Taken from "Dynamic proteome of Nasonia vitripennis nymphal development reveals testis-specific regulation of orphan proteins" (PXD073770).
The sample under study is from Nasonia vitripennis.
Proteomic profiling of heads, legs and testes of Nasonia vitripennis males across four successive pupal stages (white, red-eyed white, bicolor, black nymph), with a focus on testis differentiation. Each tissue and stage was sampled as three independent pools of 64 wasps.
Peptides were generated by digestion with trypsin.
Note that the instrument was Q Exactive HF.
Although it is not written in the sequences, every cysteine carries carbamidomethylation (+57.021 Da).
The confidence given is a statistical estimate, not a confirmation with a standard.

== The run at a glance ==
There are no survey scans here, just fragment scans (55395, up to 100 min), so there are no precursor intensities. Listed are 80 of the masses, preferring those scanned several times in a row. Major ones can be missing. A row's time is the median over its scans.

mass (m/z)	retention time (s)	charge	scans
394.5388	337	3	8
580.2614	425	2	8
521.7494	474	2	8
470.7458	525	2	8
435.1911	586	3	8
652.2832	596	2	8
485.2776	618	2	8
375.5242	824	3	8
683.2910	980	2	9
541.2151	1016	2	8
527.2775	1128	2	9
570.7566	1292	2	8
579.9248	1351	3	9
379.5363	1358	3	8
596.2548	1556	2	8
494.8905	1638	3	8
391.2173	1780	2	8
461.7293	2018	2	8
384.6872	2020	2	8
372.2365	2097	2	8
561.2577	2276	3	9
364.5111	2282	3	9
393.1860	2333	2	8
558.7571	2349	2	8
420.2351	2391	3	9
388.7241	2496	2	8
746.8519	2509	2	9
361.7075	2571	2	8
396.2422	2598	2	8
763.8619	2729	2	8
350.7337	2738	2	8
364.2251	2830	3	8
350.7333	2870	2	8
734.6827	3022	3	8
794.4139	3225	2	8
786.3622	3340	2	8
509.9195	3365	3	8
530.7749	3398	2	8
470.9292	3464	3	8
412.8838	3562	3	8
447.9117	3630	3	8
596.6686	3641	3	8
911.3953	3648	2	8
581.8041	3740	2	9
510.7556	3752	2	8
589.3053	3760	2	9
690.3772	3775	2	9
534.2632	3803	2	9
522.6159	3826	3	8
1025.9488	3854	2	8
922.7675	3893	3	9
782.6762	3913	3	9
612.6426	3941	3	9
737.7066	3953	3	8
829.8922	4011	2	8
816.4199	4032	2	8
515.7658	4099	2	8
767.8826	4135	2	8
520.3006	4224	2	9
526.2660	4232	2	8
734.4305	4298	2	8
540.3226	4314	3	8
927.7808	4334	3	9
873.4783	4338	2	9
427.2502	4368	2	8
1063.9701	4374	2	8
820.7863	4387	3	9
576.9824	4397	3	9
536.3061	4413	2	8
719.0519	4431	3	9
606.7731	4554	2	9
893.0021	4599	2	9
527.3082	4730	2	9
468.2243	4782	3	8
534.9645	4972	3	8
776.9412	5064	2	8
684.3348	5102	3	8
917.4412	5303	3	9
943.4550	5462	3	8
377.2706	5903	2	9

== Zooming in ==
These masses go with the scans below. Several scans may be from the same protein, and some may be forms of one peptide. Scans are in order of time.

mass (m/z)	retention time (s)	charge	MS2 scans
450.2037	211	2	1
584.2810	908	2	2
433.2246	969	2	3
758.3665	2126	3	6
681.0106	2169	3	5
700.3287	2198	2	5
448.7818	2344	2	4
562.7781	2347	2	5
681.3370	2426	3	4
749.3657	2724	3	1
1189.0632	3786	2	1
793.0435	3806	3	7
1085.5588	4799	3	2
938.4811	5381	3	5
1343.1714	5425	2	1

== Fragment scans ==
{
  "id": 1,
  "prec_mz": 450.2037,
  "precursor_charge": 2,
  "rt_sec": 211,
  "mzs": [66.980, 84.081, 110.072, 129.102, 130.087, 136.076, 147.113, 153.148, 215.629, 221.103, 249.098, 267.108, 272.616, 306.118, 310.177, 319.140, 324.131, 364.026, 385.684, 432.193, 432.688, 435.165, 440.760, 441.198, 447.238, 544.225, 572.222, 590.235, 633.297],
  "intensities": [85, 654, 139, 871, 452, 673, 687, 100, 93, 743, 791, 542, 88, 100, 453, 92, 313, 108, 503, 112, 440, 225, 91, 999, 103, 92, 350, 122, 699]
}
Peak annotations:
147.113	y1
310.177	y2
447.238	y3
633.297	y5
385.684	y6++
267.108	b2
324.131	b3
590.235	b5
129.102	y1-H2O
130.087	y1-NH3
249.098	b2-H2O
306.118	b3-H2O
435.165	b4-H2O
572.222	b5-H2O
441.198	precursor-H2O++
84.081	imm(K-NH3)
110.072	imm(H)
136.076	imm(Y)
Top candidate: EHGEHYK (secure)
Protein: Uncharacterized protein (A0A7M7G0T6)

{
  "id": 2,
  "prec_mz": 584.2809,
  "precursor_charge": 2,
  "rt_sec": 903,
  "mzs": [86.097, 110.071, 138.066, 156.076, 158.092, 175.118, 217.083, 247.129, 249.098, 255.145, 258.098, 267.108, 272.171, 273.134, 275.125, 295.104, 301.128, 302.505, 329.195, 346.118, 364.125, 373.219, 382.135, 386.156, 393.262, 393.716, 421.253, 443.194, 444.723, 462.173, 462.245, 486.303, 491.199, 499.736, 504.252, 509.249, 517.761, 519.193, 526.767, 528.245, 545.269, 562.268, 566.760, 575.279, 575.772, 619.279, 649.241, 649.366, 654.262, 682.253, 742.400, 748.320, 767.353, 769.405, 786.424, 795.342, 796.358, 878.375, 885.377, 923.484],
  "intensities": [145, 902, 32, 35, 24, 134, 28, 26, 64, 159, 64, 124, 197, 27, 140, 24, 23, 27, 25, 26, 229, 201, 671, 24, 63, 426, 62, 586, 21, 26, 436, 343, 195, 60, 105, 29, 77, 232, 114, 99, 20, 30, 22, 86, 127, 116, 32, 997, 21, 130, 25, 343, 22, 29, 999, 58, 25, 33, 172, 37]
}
Peak annotations:
175.118	y1
272.171	y2
373.219	y3
486.303	y4
649.366	y5
786.424	y6
393.716	y6++
923.484	y7
462.245	y7++
526.767	y8++
382.135	b3
519.193	b4
682.253	b5
795.342	b6
158.092	y1-NH3
255.145	y2-NH3
769.405	y6-NH3
517.761	y8-H2O++
364.125	b3-H2O
878.375	b7-H2O
217.083	a2
491.199	a4
654.262	a5
575.279	precursor-H2O++
575.772	precursor-NH3++
247.129	int HH-CO
249.098	int EH-H2O
267.108	int EH
273.134	int HY-CO
275.125	int HH
301.128	int HY
86.097	imm(L/I)
110.071	imm(H)
Top candidate: DEHHYITPR (secure)
Protein: Uncharacterized protein (A0A7M7G0T6)
Likely interfering peptide: LGIHEDSQNR/2 at m/z 584.79, with b4 421.253, y4 504.252, y5 619.279, y6 748.320, y7 885.377

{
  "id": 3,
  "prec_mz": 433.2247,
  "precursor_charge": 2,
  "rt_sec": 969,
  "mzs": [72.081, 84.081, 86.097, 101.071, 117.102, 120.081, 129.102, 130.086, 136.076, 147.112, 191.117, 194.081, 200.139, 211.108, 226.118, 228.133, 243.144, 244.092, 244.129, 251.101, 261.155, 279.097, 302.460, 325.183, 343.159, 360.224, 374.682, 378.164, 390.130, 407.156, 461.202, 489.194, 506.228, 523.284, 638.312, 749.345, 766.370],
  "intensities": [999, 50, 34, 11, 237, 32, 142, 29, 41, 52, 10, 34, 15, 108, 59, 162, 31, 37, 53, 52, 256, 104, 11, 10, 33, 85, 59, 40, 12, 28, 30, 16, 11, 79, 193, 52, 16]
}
Peak annotations:
147.112	y1
261.155	y2
360.224	y3
523.284	y4
638.312	y5
766.370	y6
228.133	b2
343.159	b3
506.228	b4
129.102	y1-H2O
130.086	y1-NH3
243.144	y2-H2O
244.129	y2-NH3
749.345	y6-NH3
374.682	y6-H2O++
211.108	b2-NH3
489.194	b4-NH3
200.139	a2
244.092	int QD
251.101	int DY-CO
279.097	int DY
378.164	int DYV
407.156	int QDY
72.081	imm(V)
84.081	imm(K-NH3)
101.071	imm(Q)
136.076	imm(Y)
Top candidate: VQDYVNK (secure)
Protein: Uncharacterized protein (A0A7M7G0T6)

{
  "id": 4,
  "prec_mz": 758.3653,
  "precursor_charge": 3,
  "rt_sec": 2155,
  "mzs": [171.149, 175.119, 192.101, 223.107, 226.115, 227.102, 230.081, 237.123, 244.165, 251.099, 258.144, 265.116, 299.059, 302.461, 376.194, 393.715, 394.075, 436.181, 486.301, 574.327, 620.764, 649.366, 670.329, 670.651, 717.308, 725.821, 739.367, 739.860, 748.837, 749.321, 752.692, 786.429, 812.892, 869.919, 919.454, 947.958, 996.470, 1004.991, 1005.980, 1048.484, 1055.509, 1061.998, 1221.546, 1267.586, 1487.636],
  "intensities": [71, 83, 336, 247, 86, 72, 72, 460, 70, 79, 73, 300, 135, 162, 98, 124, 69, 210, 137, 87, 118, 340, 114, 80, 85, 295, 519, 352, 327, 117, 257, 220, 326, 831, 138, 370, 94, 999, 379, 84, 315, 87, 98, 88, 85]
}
Against scan 2, the neutral mass is about 1105.53 Da heavier. Shared peaks include scan 2's y1, y4, y5, y6 and y6++. Shifted by that mass: that scan's b3 to 1487.636 (b13 here).
Peak annotations:
175.119	y1
486.301	y4
649.366	y5
786.429	y6
393.715	y6++
739.367	y12++
812.892	y13++
869.919	y14++
919.454	y15++
947.958	y16++
1004.991	y17++
670.329	y17+++
1055.509	y18++
265.116	b2
436.181	b4
1221.546	b11
1487.636	b13
996.470	y17-NH3++
237.123	a2
752.692	precursor-NH3+++
Top candidate: YTNGVNFPGRDEHHYITPR (secure)
Protein: Uncharacterized protein (A0A7M7G0T6)

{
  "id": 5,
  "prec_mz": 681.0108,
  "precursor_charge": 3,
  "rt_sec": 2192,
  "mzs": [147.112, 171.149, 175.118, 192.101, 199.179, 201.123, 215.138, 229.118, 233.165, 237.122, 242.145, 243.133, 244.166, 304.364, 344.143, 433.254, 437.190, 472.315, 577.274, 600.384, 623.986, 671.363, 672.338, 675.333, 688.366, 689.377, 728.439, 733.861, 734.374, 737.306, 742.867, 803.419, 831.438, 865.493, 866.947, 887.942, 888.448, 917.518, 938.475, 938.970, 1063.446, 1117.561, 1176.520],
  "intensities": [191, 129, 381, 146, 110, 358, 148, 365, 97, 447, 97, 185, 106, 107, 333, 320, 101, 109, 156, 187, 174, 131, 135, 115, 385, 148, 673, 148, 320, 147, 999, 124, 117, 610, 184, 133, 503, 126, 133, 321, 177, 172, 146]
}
Peak annotations:
175.118	y1
600.384	y5
728.439	y6
865.493	y7
433.254	y7++
866.947	y14++
623.986	y15+++
437.190	b5
737.306	b7
1063.446	b9
1176.520	b10
675.333	precursor-NH3+++
577.274	int YYIH
Top candidate: NGHGAHYYYIHQQLLAR (secure)
Protein: Uncharacterized protein (A0A7M7G0T6)

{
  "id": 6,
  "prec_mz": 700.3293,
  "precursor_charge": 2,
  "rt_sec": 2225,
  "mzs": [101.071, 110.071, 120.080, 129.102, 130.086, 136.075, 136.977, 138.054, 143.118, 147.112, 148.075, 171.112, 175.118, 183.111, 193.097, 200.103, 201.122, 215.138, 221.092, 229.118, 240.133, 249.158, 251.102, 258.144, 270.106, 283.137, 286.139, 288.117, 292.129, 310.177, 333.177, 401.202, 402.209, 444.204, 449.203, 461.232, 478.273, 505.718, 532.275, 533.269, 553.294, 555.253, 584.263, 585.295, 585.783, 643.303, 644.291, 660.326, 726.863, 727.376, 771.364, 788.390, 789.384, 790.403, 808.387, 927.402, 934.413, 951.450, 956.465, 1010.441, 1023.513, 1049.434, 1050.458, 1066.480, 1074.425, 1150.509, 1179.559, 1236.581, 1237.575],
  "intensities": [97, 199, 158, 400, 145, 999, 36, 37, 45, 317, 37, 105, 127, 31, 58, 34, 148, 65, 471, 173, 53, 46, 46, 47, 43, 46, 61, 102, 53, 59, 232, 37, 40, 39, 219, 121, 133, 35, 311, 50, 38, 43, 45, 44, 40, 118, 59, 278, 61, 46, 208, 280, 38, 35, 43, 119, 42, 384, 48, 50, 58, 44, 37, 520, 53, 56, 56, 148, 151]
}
Peak annotations:
147.112	y1
333.177	y3
461.232	y4
532.275	y5
660.326	y6
788.390	y7
951.450	y8
1066.480	y9
1179.559	y10
1236.581	y11
221.092	b2
449.203	b4
129.102	y1-H2O
130.086	y1-NH3
258.144	y2-H2O
444.204	y4-NH3
643.303	y6-NH3
771.364	y7-NH3
934.413	y8-NH3
1050.458	b9-NH3
193.097	a2
143.118	int GL-CO
171.112	int GL
200.103	int QA
201.122	int LD-CO
229.118	int LD
286.139	int GLD
292.129	int YQ
101.071	imm(Q)
136.075	imm(Y)
1237.575	y11 13C
Top candidate: YGLDYQQAQGEK (secure)
Protein: Uncharacterized protein (A0A7M7G0T6)

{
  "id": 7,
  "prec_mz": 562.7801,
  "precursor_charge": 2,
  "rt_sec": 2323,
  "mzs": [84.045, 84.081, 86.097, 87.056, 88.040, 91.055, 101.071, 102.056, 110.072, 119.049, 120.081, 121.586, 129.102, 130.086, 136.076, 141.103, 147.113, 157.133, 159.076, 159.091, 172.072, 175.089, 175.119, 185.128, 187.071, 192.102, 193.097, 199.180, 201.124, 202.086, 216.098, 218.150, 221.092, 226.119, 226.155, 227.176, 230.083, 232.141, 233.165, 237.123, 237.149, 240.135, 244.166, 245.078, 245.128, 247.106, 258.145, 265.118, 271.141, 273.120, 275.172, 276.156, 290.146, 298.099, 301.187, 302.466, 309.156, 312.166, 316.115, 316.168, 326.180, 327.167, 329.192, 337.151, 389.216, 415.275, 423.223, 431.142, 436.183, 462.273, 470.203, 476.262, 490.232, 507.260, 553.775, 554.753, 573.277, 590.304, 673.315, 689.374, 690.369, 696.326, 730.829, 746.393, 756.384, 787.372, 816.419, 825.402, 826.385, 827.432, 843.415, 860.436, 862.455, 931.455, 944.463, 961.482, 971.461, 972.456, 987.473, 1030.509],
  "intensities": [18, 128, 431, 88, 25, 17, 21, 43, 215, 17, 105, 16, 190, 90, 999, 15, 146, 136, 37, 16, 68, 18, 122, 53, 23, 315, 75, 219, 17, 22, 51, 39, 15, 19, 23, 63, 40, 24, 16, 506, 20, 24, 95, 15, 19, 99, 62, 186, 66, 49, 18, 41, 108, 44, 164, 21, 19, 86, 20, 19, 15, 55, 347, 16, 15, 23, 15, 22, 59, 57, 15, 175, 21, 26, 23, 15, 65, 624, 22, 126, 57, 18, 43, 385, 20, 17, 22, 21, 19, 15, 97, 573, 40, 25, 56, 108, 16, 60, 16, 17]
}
Compared with scan 4, the neutral mass is about 1148.53 Da lighter. The peaks in common include that scan's b2, b4 and y1.
Peak annotations:
175.119	y1
232.141	y2
329.192	y3
476.262	y4
590.304	y5
689.374	y6
746.393	y7
860.436	y8
961.482	y9
265.118	b2
436.183	b4
312.166	y3-NH3
573.277	y5-NH3
843.415	y8-NH3
944.463	y9-NH3
247.106	b2-H2O
237.123	a2
553.775	precursor-H2O++
172.072	int NG
216.098	int TN
245.128	int FP
271.141	int NGV
273.120	int TNG
87.056	imm(N)
120.081	imm(F)
136.076	imm(Y)
Top candidate: YTNGVNFPGR (secure)
Protein: Uncharacterized protein (A0A7M7G0T6)

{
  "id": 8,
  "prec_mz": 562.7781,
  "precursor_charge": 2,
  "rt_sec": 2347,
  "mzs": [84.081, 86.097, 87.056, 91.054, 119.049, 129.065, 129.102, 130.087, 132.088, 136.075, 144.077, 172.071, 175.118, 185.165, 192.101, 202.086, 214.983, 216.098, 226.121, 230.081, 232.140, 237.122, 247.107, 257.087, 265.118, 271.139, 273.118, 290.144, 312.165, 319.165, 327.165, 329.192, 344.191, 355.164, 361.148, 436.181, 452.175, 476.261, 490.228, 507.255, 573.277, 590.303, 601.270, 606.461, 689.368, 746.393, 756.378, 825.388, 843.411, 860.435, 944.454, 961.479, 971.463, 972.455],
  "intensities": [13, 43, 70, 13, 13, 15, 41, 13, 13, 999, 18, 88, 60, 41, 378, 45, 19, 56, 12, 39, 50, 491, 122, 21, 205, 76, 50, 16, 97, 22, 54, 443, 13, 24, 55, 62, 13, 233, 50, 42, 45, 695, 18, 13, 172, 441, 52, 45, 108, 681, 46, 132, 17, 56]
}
Same precursor as scan 7 and at about the same time. The peaks in common include that scan's y2, y3, y4, y5, y6, y7, y8 and y9.
Peak annotations:
175.118	y1
232.140	y2
329.192	y3
476.261	y4
590.303	y5
689.368	y6
746.393	y7
860.435	y8
961.479	y9
265.118	b2
436.181	b4
312.165	y3-NH3
573.277	y5-NH3
843.411	y8-NH3
944.454	y9-NH3
247.107	b2-H2O
361.148	b3-H2O
237.122	a2
144.077	int NG-CO
172.071	int NG
216.098	int TN
271.139	int NGV
273.118	int TNG
87.056	imm(N)
136.075	imm(Y)
Top candidate: YTNGVNFPGR (secure)
Protein: Uncharacterized protein (A0A7M7G0T6)

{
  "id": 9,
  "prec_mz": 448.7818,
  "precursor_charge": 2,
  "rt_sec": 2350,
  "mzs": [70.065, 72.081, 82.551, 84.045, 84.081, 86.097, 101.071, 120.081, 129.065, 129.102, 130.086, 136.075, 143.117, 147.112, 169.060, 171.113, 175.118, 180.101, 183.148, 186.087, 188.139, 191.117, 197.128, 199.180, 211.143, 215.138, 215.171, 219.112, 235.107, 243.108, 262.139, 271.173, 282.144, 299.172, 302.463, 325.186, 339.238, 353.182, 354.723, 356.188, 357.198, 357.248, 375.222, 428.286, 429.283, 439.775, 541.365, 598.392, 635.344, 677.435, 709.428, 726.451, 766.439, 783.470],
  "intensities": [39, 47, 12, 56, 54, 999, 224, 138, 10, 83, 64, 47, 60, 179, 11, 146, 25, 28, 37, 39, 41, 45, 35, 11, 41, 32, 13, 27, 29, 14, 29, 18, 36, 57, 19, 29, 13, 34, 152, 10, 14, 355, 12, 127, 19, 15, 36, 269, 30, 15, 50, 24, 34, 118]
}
Peak annotations:
147.112	y1
357.248	y3
428.286	y4
541.365	y5
598.392	y6
726.451	y7
783.470	y8
171.113	b2
299.172	b3
356.188	b4
129.102	y1-H2O
130.086	y1-NH3
339.238	y3-H2O
709.428	y7-NH3
766.439	y8-NH3
282.144	b3-NH3
143.117	a2
271.173	a3
439.775	precursor-H2O++
183.148	int PI-CO
186.087	int GQ
211.143	int PI
243.108	int GQG
70.065	imm(P)
84.045	imm(Q-NH3)
84.081	imm(K-NH3)
86.097	imm(L/I)
101.071	imm(Q)
Top candidate: LGQGLAPIK (secure)
Protein: Uncharacterized protein (A0A7M7G0T6)

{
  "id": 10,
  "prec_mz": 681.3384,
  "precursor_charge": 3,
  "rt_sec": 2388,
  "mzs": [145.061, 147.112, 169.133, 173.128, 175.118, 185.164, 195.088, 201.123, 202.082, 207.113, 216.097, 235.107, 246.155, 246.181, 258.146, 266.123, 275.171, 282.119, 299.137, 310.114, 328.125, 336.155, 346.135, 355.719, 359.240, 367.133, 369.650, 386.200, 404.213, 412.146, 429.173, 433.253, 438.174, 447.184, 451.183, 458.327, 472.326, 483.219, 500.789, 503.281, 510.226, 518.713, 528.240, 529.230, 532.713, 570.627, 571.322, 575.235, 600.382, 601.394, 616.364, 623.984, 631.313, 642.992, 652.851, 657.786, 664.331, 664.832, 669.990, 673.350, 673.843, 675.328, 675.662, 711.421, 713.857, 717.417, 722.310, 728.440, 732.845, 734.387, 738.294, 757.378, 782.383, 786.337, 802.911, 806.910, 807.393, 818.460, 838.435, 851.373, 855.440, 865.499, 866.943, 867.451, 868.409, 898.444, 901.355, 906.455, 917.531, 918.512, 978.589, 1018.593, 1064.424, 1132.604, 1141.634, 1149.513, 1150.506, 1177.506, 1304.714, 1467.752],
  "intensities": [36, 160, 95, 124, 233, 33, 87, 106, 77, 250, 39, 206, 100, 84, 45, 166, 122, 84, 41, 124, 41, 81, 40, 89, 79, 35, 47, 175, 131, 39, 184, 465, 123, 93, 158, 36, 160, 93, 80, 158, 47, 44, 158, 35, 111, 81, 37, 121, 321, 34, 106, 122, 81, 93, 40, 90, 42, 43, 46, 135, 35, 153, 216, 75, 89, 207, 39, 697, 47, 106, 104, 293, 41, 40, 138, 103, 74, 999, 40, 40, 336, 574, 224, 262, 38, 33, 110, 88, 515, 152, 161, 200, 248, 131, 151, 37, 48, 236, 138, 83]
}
Against scan 5, the neutral mass is about 0.98 Da heavier. Shared peaks include that scan's y1, y5, y6, y7, y7++, y14++ and y15+++. Shifted by that mass: scan 5's b5 to 438.174, b7 to 738.294, b9 to 1064.424, b10 to 1177.506.
Peak annotations:
175.118	y1
246.155	y2
359.240	y3
472.326	y4
600.382	y5
728.440	y6
865.499	y7
433.253	y7++
978.589	y8
1141.634	y9
571.322	y9++
1304.714	y10
652.851	y10++
1467.752	y11
734.387	y11++
802.911	y12++
838.435	y13++
866.943	y14++
623.984	y15+++
642.992	y16+++
310.114	b3
367.133	b4
438.174	b5
575.235	b6
738.294	b7
369.650	b7++
901.355	b8
451.183	b8++
1064.424	b9
532.713	b9++
1177.506	b10
657.786	b11++
711.421	y6-NH3
145.061	a2
282.119	a3
1149.513	a10
675.328	precursor-H2O+++
675.662	precursor-NH3+++
195.088	int GH
266.123	int HQ
867.451	y14++ 13C
Top candidate: N(+0.98)GHGAHYYYIHQQLLAR (probable)
Protein: Uncharacterized protein (A0A7M7G0T6)

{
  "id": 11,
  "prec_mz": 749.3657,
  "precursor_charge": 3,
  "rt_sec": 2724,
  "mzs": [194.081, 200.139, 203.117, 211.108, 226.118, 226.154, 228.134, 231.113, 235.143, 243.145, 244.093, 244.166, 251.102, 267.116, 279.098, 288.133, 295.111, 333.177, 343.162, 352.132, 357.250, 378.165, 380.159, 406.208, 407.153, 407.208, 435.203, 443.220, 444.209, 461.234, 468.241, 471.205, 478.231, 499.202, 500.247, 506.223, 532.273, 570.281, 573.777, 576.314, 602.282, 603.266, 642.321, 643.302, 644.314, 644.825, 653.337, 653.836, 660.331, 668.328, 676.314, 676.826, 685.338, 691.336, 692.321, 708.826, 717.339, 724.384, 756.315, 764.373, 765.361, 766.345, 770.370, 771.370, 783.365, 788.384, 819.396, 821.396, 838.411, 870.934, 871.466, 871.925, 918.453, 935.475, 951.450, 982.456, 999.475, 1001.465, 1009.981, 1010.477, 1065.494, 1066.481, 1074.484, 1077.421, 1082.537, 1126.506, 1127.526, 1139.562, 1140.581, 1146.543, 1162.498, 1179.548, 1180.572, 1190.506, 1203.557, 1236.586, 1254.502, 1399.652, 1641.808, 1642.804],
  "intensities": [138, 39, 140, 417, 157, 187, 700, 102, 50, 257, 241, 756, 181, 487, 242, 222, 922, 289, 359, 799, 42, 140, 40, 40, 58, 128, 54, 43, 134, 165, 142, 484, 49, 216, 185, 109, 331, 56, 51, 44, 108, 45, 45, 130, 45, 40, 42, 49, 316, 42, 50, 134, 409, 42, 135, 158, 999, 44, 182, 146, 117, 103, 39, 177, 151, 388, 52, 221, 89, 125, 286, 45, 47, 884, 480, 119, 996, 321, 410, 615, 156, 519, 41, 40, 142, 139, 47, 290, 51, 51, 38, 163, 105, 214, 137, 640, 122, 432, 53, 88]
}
Compared with scan 6, this peptide measures about 846.43 Da heavier. The peaks in common include scan 6's y4, y5, y6, y7, y8, y9, y10 and y11.
Peak annotations:
333.177	y3
461.234	y4
532.273	y5
660.331	y6
788.384	y7
951.450	y8
1066.481	y9
1179.548	y10
1236.586	y11
1399.652	y12
764.373	y13++
1641.808	y14
821.396	y14++
870.934	y15++
1009.981	y17++
228.134	b2
343.162	b3
506.223	b4
1010.477	b8
443.220	y4-H2O
444.209	y4-NH3
642.321	y6-H2O
643.302	y6-NH3
770.370	y7-H2O
771.370	y7-NH3
691.336	y12-H2O++
1001.465	y17-NH3++
1065.494	y18-NH3++
211.108	b2-NH3
200.139	a2
478.231	a4
378.165	int DYV
406.208	int NKY
1642.804	y14 13C
Top candidate: VQDYVNKYGLDYQQAQGEK (secure)
Protein: Uncharacterized protein (A0A7M7G0T6)

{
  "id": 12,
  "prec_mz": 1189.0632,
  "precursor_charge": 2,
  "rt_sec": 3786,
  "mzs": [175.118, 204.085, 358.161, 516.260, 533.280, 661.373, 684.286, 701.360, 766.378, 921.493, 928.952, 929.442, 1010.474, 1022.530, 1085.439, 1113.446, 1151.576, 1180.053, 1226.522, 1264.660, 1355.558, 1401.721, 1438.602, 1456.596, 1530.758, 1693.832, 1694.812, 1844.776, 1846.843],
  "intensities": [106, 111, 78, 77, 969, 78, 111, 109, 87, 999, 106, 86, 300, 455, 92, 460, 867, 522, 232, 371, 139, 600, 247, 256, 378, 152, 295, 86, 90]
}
Peak annotations:
175.118	y1
533.280	y4
661.373	y5
921.493	y7
1022.530	y8
1151.576	y9
1264.660	y10
1401.721	y11
701.360	y11++
1530.758	y12
1693.832	y13
928.952	y14++
1010.474	y15++
358.161	b3
684.286	b5
1113.446	b8
1226.522	b9
1355.558	b10
1456.596	b11
516.260	y4-NH3
1438.602	b11-H2O
1180.053	precursor-H2O++
Top candidate: ELDYYYEHIETPYKPNFR (secure)
Protein: Uncharacterized protein (A0A7M7G0T6)

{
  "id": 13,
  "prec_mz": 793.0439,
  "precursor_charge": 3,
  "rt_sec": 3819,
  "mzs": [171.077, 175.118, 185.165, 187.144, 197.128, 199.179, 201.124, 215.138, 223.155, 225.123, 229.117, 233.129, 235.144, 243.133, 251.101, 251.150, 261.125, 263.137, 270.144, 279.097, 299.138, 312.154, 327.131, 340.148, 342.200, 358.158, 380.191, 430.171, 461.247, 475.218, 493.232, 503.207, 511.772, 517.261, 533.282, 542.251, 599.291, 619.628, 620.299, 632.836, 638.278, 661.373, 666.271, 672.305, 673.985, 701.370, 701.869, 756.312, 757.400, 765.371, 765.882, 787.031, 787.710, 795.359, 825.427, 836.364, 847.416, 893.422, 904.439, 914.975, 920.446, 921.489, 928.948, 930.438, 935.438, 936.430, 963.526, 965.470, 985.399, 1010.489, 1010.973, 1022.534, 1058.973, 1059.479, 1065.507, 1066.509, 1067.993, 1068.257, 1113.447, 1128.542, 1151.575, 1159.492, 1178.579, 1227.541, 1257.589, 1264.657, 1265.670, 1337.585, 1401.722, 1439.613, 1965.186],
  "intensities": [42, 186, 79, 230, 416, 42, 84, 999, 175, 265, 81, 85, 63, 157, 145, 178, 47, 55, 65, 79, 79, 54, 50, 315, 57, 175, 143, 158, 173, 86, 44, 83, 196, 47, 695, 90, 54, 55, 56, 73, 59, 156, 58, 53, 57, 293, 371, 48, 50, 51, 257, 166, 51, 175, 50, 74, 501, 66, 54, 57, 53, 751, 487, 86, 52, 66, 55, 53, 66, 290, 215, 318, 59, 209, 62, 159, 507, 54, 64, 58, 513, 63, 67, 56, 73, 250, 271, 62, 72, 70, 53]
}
The same neutral mass as scan 12, at another charge. Recurring here: that scan's y7, y8, y9, y10, y11, y11++, y14++ and y15++.
Peak annotations:
175.118	y1
533.282	y4
661.373	y5
921.489	y7
461.247	y7++
1022.534	y8
511.772	y8++
1151.575	y9
1264.657	y10
632.836	y10++
1401.722	y11
701.370	y11++
765.882	y12++
847.416	y13++
928.948	y14++
1010.489	y15++
673.985	y15+++
1067.993	y16++
243.133	b2
358.158	b3
1113.447	b8
1059.479	y16-NH3++
225.123	b2-H2O
340.148	b3-H2O
503.207	b4-H2O
666.271	b5-H2O
215.138	a2
787.031	precursor-H2O+++
201.124	int LD-CO
223.155	int HI-CO
229.117	int LD
233.129	int PY-CO
251.101	int DY-CO
251.150	int HI
261.125	int PY
279.097	int DY
299.138	int YY-CO
327.131	int YY
380.191	int EHI
430.171	int YEH
701.869	y11++ 13C
1265.670	y10 13C
Top candidate: ELDYYYEHIETPYKPNFR (secure)
Protein: Uncharacterized protein (A0A7M7G0T6)

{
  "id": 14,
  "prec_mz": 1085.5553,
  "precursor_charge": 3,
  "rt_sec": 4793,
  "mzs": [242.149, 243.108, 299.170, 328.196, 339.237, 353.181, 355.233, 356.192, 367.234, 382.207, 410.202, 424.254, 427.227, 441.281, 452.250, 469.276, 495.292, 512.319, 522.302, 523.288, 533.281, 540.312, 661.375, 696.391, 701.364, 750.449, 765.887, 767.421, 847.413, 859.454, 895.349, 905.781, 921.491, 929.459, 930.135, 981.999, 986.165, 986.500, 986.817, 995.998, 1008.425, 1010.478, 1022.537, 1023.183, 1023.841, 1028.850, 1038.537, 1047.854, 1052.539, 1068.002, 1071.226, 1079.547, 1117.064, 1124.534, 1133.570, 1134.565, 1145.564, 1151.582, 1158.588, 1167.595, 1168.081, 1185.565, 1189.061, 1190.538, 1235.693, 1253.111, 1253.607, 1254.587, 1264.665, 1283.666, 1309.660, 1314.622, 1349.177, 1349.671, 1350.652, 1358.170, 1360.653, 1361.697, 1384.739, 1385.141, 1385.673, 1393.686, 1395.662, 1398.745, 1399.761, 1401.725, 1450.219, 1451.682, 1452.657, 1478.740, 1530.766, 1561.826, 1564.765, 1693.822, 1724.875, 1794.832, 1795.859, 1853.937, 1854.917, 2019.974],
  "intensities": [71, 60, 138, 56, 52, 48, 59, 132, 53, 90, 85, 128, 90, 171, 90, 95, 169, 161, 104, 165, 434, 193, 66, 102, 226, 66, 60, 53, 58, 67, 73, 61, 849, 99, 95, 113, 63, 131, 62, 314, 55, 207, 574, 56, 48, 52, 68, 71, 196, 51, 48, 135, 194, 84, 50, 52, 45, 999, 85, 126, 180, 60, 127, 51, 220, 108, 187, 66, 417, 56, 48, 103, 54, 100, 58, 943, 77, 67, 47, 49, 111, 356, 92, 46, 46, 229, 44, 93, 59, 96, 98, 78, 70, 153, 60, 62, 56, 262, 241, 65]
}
Relative to scan 12, the neutral mass is about 877.53 Da heavier. Recurring here: scan 12's y8, y9, y10, y11, y11++, y12, y13 and y15++. Shifted by that mass: scan 12's b3 to 1235.693 (b12 here), b5 to 1561.826 (b14 here).
Peak annotations:
533.281	y4
661.375	y5
921.491	y7
1022.537	y8
1151.582	y9
1264.665	y10
1401.725	y11
701.364	y11++
1530.766	y12
765.887	y12++
1693.822	y13
847.413	y13++
2019.974	y15
1010.478	y15++
1068.002	y16++
1124.534	y17++
1189.061	y18++
1253.111	y19++
1309.660	y20++
1358.170	y21++
1393.686	y22++
1450.219	y23++
1478.740	y24++
986.165	y24+++
1028.850	y25+++
1047.854	y26+++
299.170	b3
356.192	b4
469.276	b5
540.312	b6
750.449	b8
1235.693	b12
1398.745	b13
1561.826	b14
1724.875	b15
1853.937	b16
995.998	b17++
1052.539	b18++
1117.064	b19++
1167.595	b20++
1361.697	b23++
1133.570	y9-H2O
1134.565	y9-NH3
1349.177	y21-H2O++
1349.671	y21-NH3++
452.250	b5-NH3
522.302	b6-H2O
523.288	b6-NH3
495.292	b10-H2O++
1158.588	b20-H2O++
328.196	a4
441.281	a5
512.319	a6
1079.547	precursor-H2O+++
242.149	int GLA
243.108	int GQG
339.237	int PIK
696.391	int PIKELD
986.500	y24+++ 13C
1253.607	y19++ 13C
Top candidate: LGQGLAPIKELDYYYEHIETPYKPNFR (secure)
Protein: Uncharacterized protein (A0A7M7G0T6)

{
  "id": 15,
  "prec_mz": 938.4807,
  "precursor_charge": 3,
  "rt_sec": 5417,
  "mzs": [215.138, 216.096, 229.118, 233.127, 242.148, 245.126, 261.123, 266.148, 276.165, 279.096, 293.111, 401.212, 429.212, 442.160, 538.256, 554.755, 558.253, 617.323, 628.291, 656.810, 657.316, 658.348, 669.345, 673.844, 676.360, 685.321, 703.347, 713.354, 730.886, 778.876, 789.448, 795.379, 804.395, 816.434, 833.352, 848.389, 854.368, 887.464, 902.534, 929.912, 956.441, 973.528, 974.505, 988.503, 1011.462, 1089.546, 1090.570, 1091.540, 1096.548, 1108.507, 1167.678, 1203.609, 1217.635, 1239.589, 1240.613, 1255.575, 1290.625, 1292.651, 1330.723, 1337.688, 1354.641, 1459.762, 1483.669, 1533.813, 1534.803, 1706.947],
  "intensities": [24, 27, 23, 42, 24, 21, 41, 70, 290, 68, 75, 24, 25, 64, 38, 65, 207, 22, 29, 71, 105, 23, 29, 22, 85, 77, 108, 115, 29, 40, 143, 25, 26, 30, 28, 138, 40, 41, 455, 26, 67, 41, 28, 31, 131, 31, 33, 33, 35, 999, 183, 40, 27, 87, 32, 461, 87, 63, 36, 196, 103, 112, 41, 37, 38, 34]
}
Peak annotations:
276.165	y2
538.256	y4
685.321	y5
848.389	y6
1011.462	y7
1108.507	y8
554.755	y8++
1255.575	y9
628.291	y9++
1354.641	y10
1483.669	y11
956.441	y15++
676.360	b6
789.448	b7
902.534	b8
1167.678	b11
1330.723	b12
1459.762	b13
261.123	y4-NH3++
658.348	b6-H2O
974.505	b17-H2O++
1203.609	b20-NH3++
229.118	int DL
245.126	int FP
266.148	int PPA
293.111	int YE
429.212	int PPAY
558.253	int PPAYE
657.316	int PPAYEV
833.352	int PYYFFD
Top candidate: KDLYGVILPPAYEVFPYYFFDTR (secure)
Protein: Uncharacterized protein (A0A7M7G0T6)

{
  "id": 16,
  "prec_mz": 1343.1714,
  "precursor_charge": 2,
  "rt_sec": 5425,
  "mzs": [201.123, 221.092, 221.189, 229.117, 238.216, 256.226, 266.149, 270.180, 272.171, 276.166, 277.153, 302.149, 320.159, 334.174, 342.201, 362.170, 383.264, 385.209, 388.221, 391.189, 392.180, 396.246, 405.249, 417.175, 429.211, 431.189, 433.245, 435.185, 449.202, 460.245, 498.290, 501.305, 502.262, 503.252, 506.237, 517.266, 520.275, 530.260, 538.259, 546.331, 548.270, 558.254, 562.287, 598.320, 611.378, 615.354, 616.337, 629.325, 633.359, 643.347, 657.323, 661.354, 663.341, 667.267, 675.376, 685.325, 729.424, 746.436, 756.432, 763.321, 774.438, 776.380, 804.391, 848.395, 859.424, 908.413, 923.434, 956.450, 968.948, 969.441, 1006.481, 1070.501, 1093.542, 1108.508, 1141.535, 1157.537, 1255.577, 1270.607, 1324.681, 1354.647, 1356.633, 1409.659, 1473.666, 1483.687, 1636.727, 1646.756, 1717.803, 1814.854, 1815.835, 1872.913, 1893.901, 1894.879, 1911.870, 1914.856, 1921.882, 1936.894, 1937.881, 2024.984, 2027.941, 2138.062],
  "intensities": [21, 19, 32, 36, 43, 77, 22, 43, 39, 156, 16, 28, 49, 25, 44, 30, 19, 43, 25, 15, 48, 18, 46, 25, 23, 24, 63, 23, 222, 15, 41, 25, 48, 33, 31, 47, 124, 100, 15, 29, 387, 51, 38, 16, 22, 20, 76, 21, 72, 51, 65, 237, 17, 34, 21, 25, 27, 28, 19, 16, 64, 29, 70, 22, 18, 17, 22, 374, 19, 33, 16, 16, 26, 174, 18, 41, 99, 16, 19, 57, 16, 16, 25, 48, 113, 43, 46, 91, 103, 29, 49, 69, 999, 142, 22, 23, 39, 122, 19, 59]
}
Compared with scan 15, this peptide measures about 128.09 Da lighter. Shared peaks include that scan's y4, y5, y6, y8, y9, y10, y11 and y15++. Moved by the same mass: scan 15's b6 to 548.270 (b5 here), b7 to 661.354 (b6 here), b8 to 774.438 (b7 here).
Peak annotations:
276.166	y2
391.189	y3
538.259	y4
685.325	y5
848.395	y6
1108.508	y8
1255.577	y9
1354.647	y10
1483.687	y11
1646.756	y12
1717.803	y13
1814.854	y14
1911.870	y15
956.450	y15++
2024.984	y16
2138.062	y17
229.117	b2
392.180	b3
449.202	b4
548.270	b5
661.354	b6
774.438	b7
1893.901	y15-H2O
1894.879	y15-NH3
431.189	b4-H2O
530.260	b5-H2O
643.347	b6-H2O
756.432	b7-H2O
201.123	a2
520.275	a5
633.359	a6
221.092	int YG
266.149	int PPA
270.180	int GVI
277.153	int LY
320.159	int YGV
334.174	int LYG
383.264	int GVIL
429.211	int PPAY
433.245	int LYGV
558.254	int PPAYE
657.323	int PPAYEV
Top candidate: DLYGVILPPAYEVFPYYFFDTR (secure)
Protein: Uncharacterized protein (A0A7M7G0T6)
Likely interfering peptide: FSNDLGEIEDFSWDSM(+15.99)SLPGFYSDISFFNGVSM(+15.99)PR/3 at m/z 1342.59, with y2 272.171, y4 506.237, b7 763.321, y8 923.434, y9 1070.501, y10 1157.537, y17 1936.894

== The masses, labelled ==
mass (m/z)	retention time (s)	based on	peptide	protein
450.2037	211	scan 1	EHGEHYK	Uncharacterized protein (A0A7M7G0T6)
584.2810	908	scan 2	DEHHYITPR	Uncharacterized protein (A0A7M7G0T6)
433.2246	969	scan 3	VQDYVNK	Uncharacterized protein (A0A7M7G0T6)
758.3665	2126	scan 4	YTNGVNFPGRDEHHYITPR	Uncharacterized protein (A0A7M7G0T6)
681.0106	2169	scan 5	NGHGAHYYYIHQQLLAR	Uncharacterized protein (A0A7M7G0T6)
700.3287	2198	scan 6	YGLDYQQAQGEK	Uncharacterized protein (A0A7M7G0T6)
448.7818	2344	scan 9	LGQGLAPIK	Uncharacterized protein (A0A7M7G0T6)
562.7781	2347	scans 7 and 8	YTNGVNFPGR	Uncharacterized protein (A0A7M7G0T6)
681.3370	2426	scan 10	N(+0.98)GHGAHYYYIHQQLLAR	Uncharacterized protein (A0A7M7G0T6)
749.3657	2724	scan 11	VQDYVNKYGLDYQQAQGEK	Uncharacterized protein (A0A7M7G0T6)
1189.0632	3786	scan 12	ELDYYYEHIETPYKPNFR	Uncharacterized protein (A0A7M7G0T6)
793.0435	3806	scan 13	ELDYYYEHIETPYKPNFR	Uncharacterized protein (A0A7M7G0T6)
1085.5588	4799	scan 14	LGQGLAPIKELDYYYEHIETPYKPNFR	Uncharacterized protein (A0A7M7G0T6)
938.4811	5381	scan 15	KDLYGVILPPAYEVFPYYFFDTR	Uncharacterized protein (A0A7M7G0T6)
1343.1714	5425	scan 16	DLYGVILPPAYEVFPYYFFDTR	Uncharacterized protein (A0A7M7G0T6)

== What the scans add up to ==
- Scans 1, 2, 3, 4, 5, 6, 7, 8, 9, 10, 11, 12, 13, 14, 15 and 16: 13 peptides of Uncharacterized protein (A0A7M7G0T6). These scans cover residues 154-176, 181-199, 253-276 and 282-327 of its 877 residues.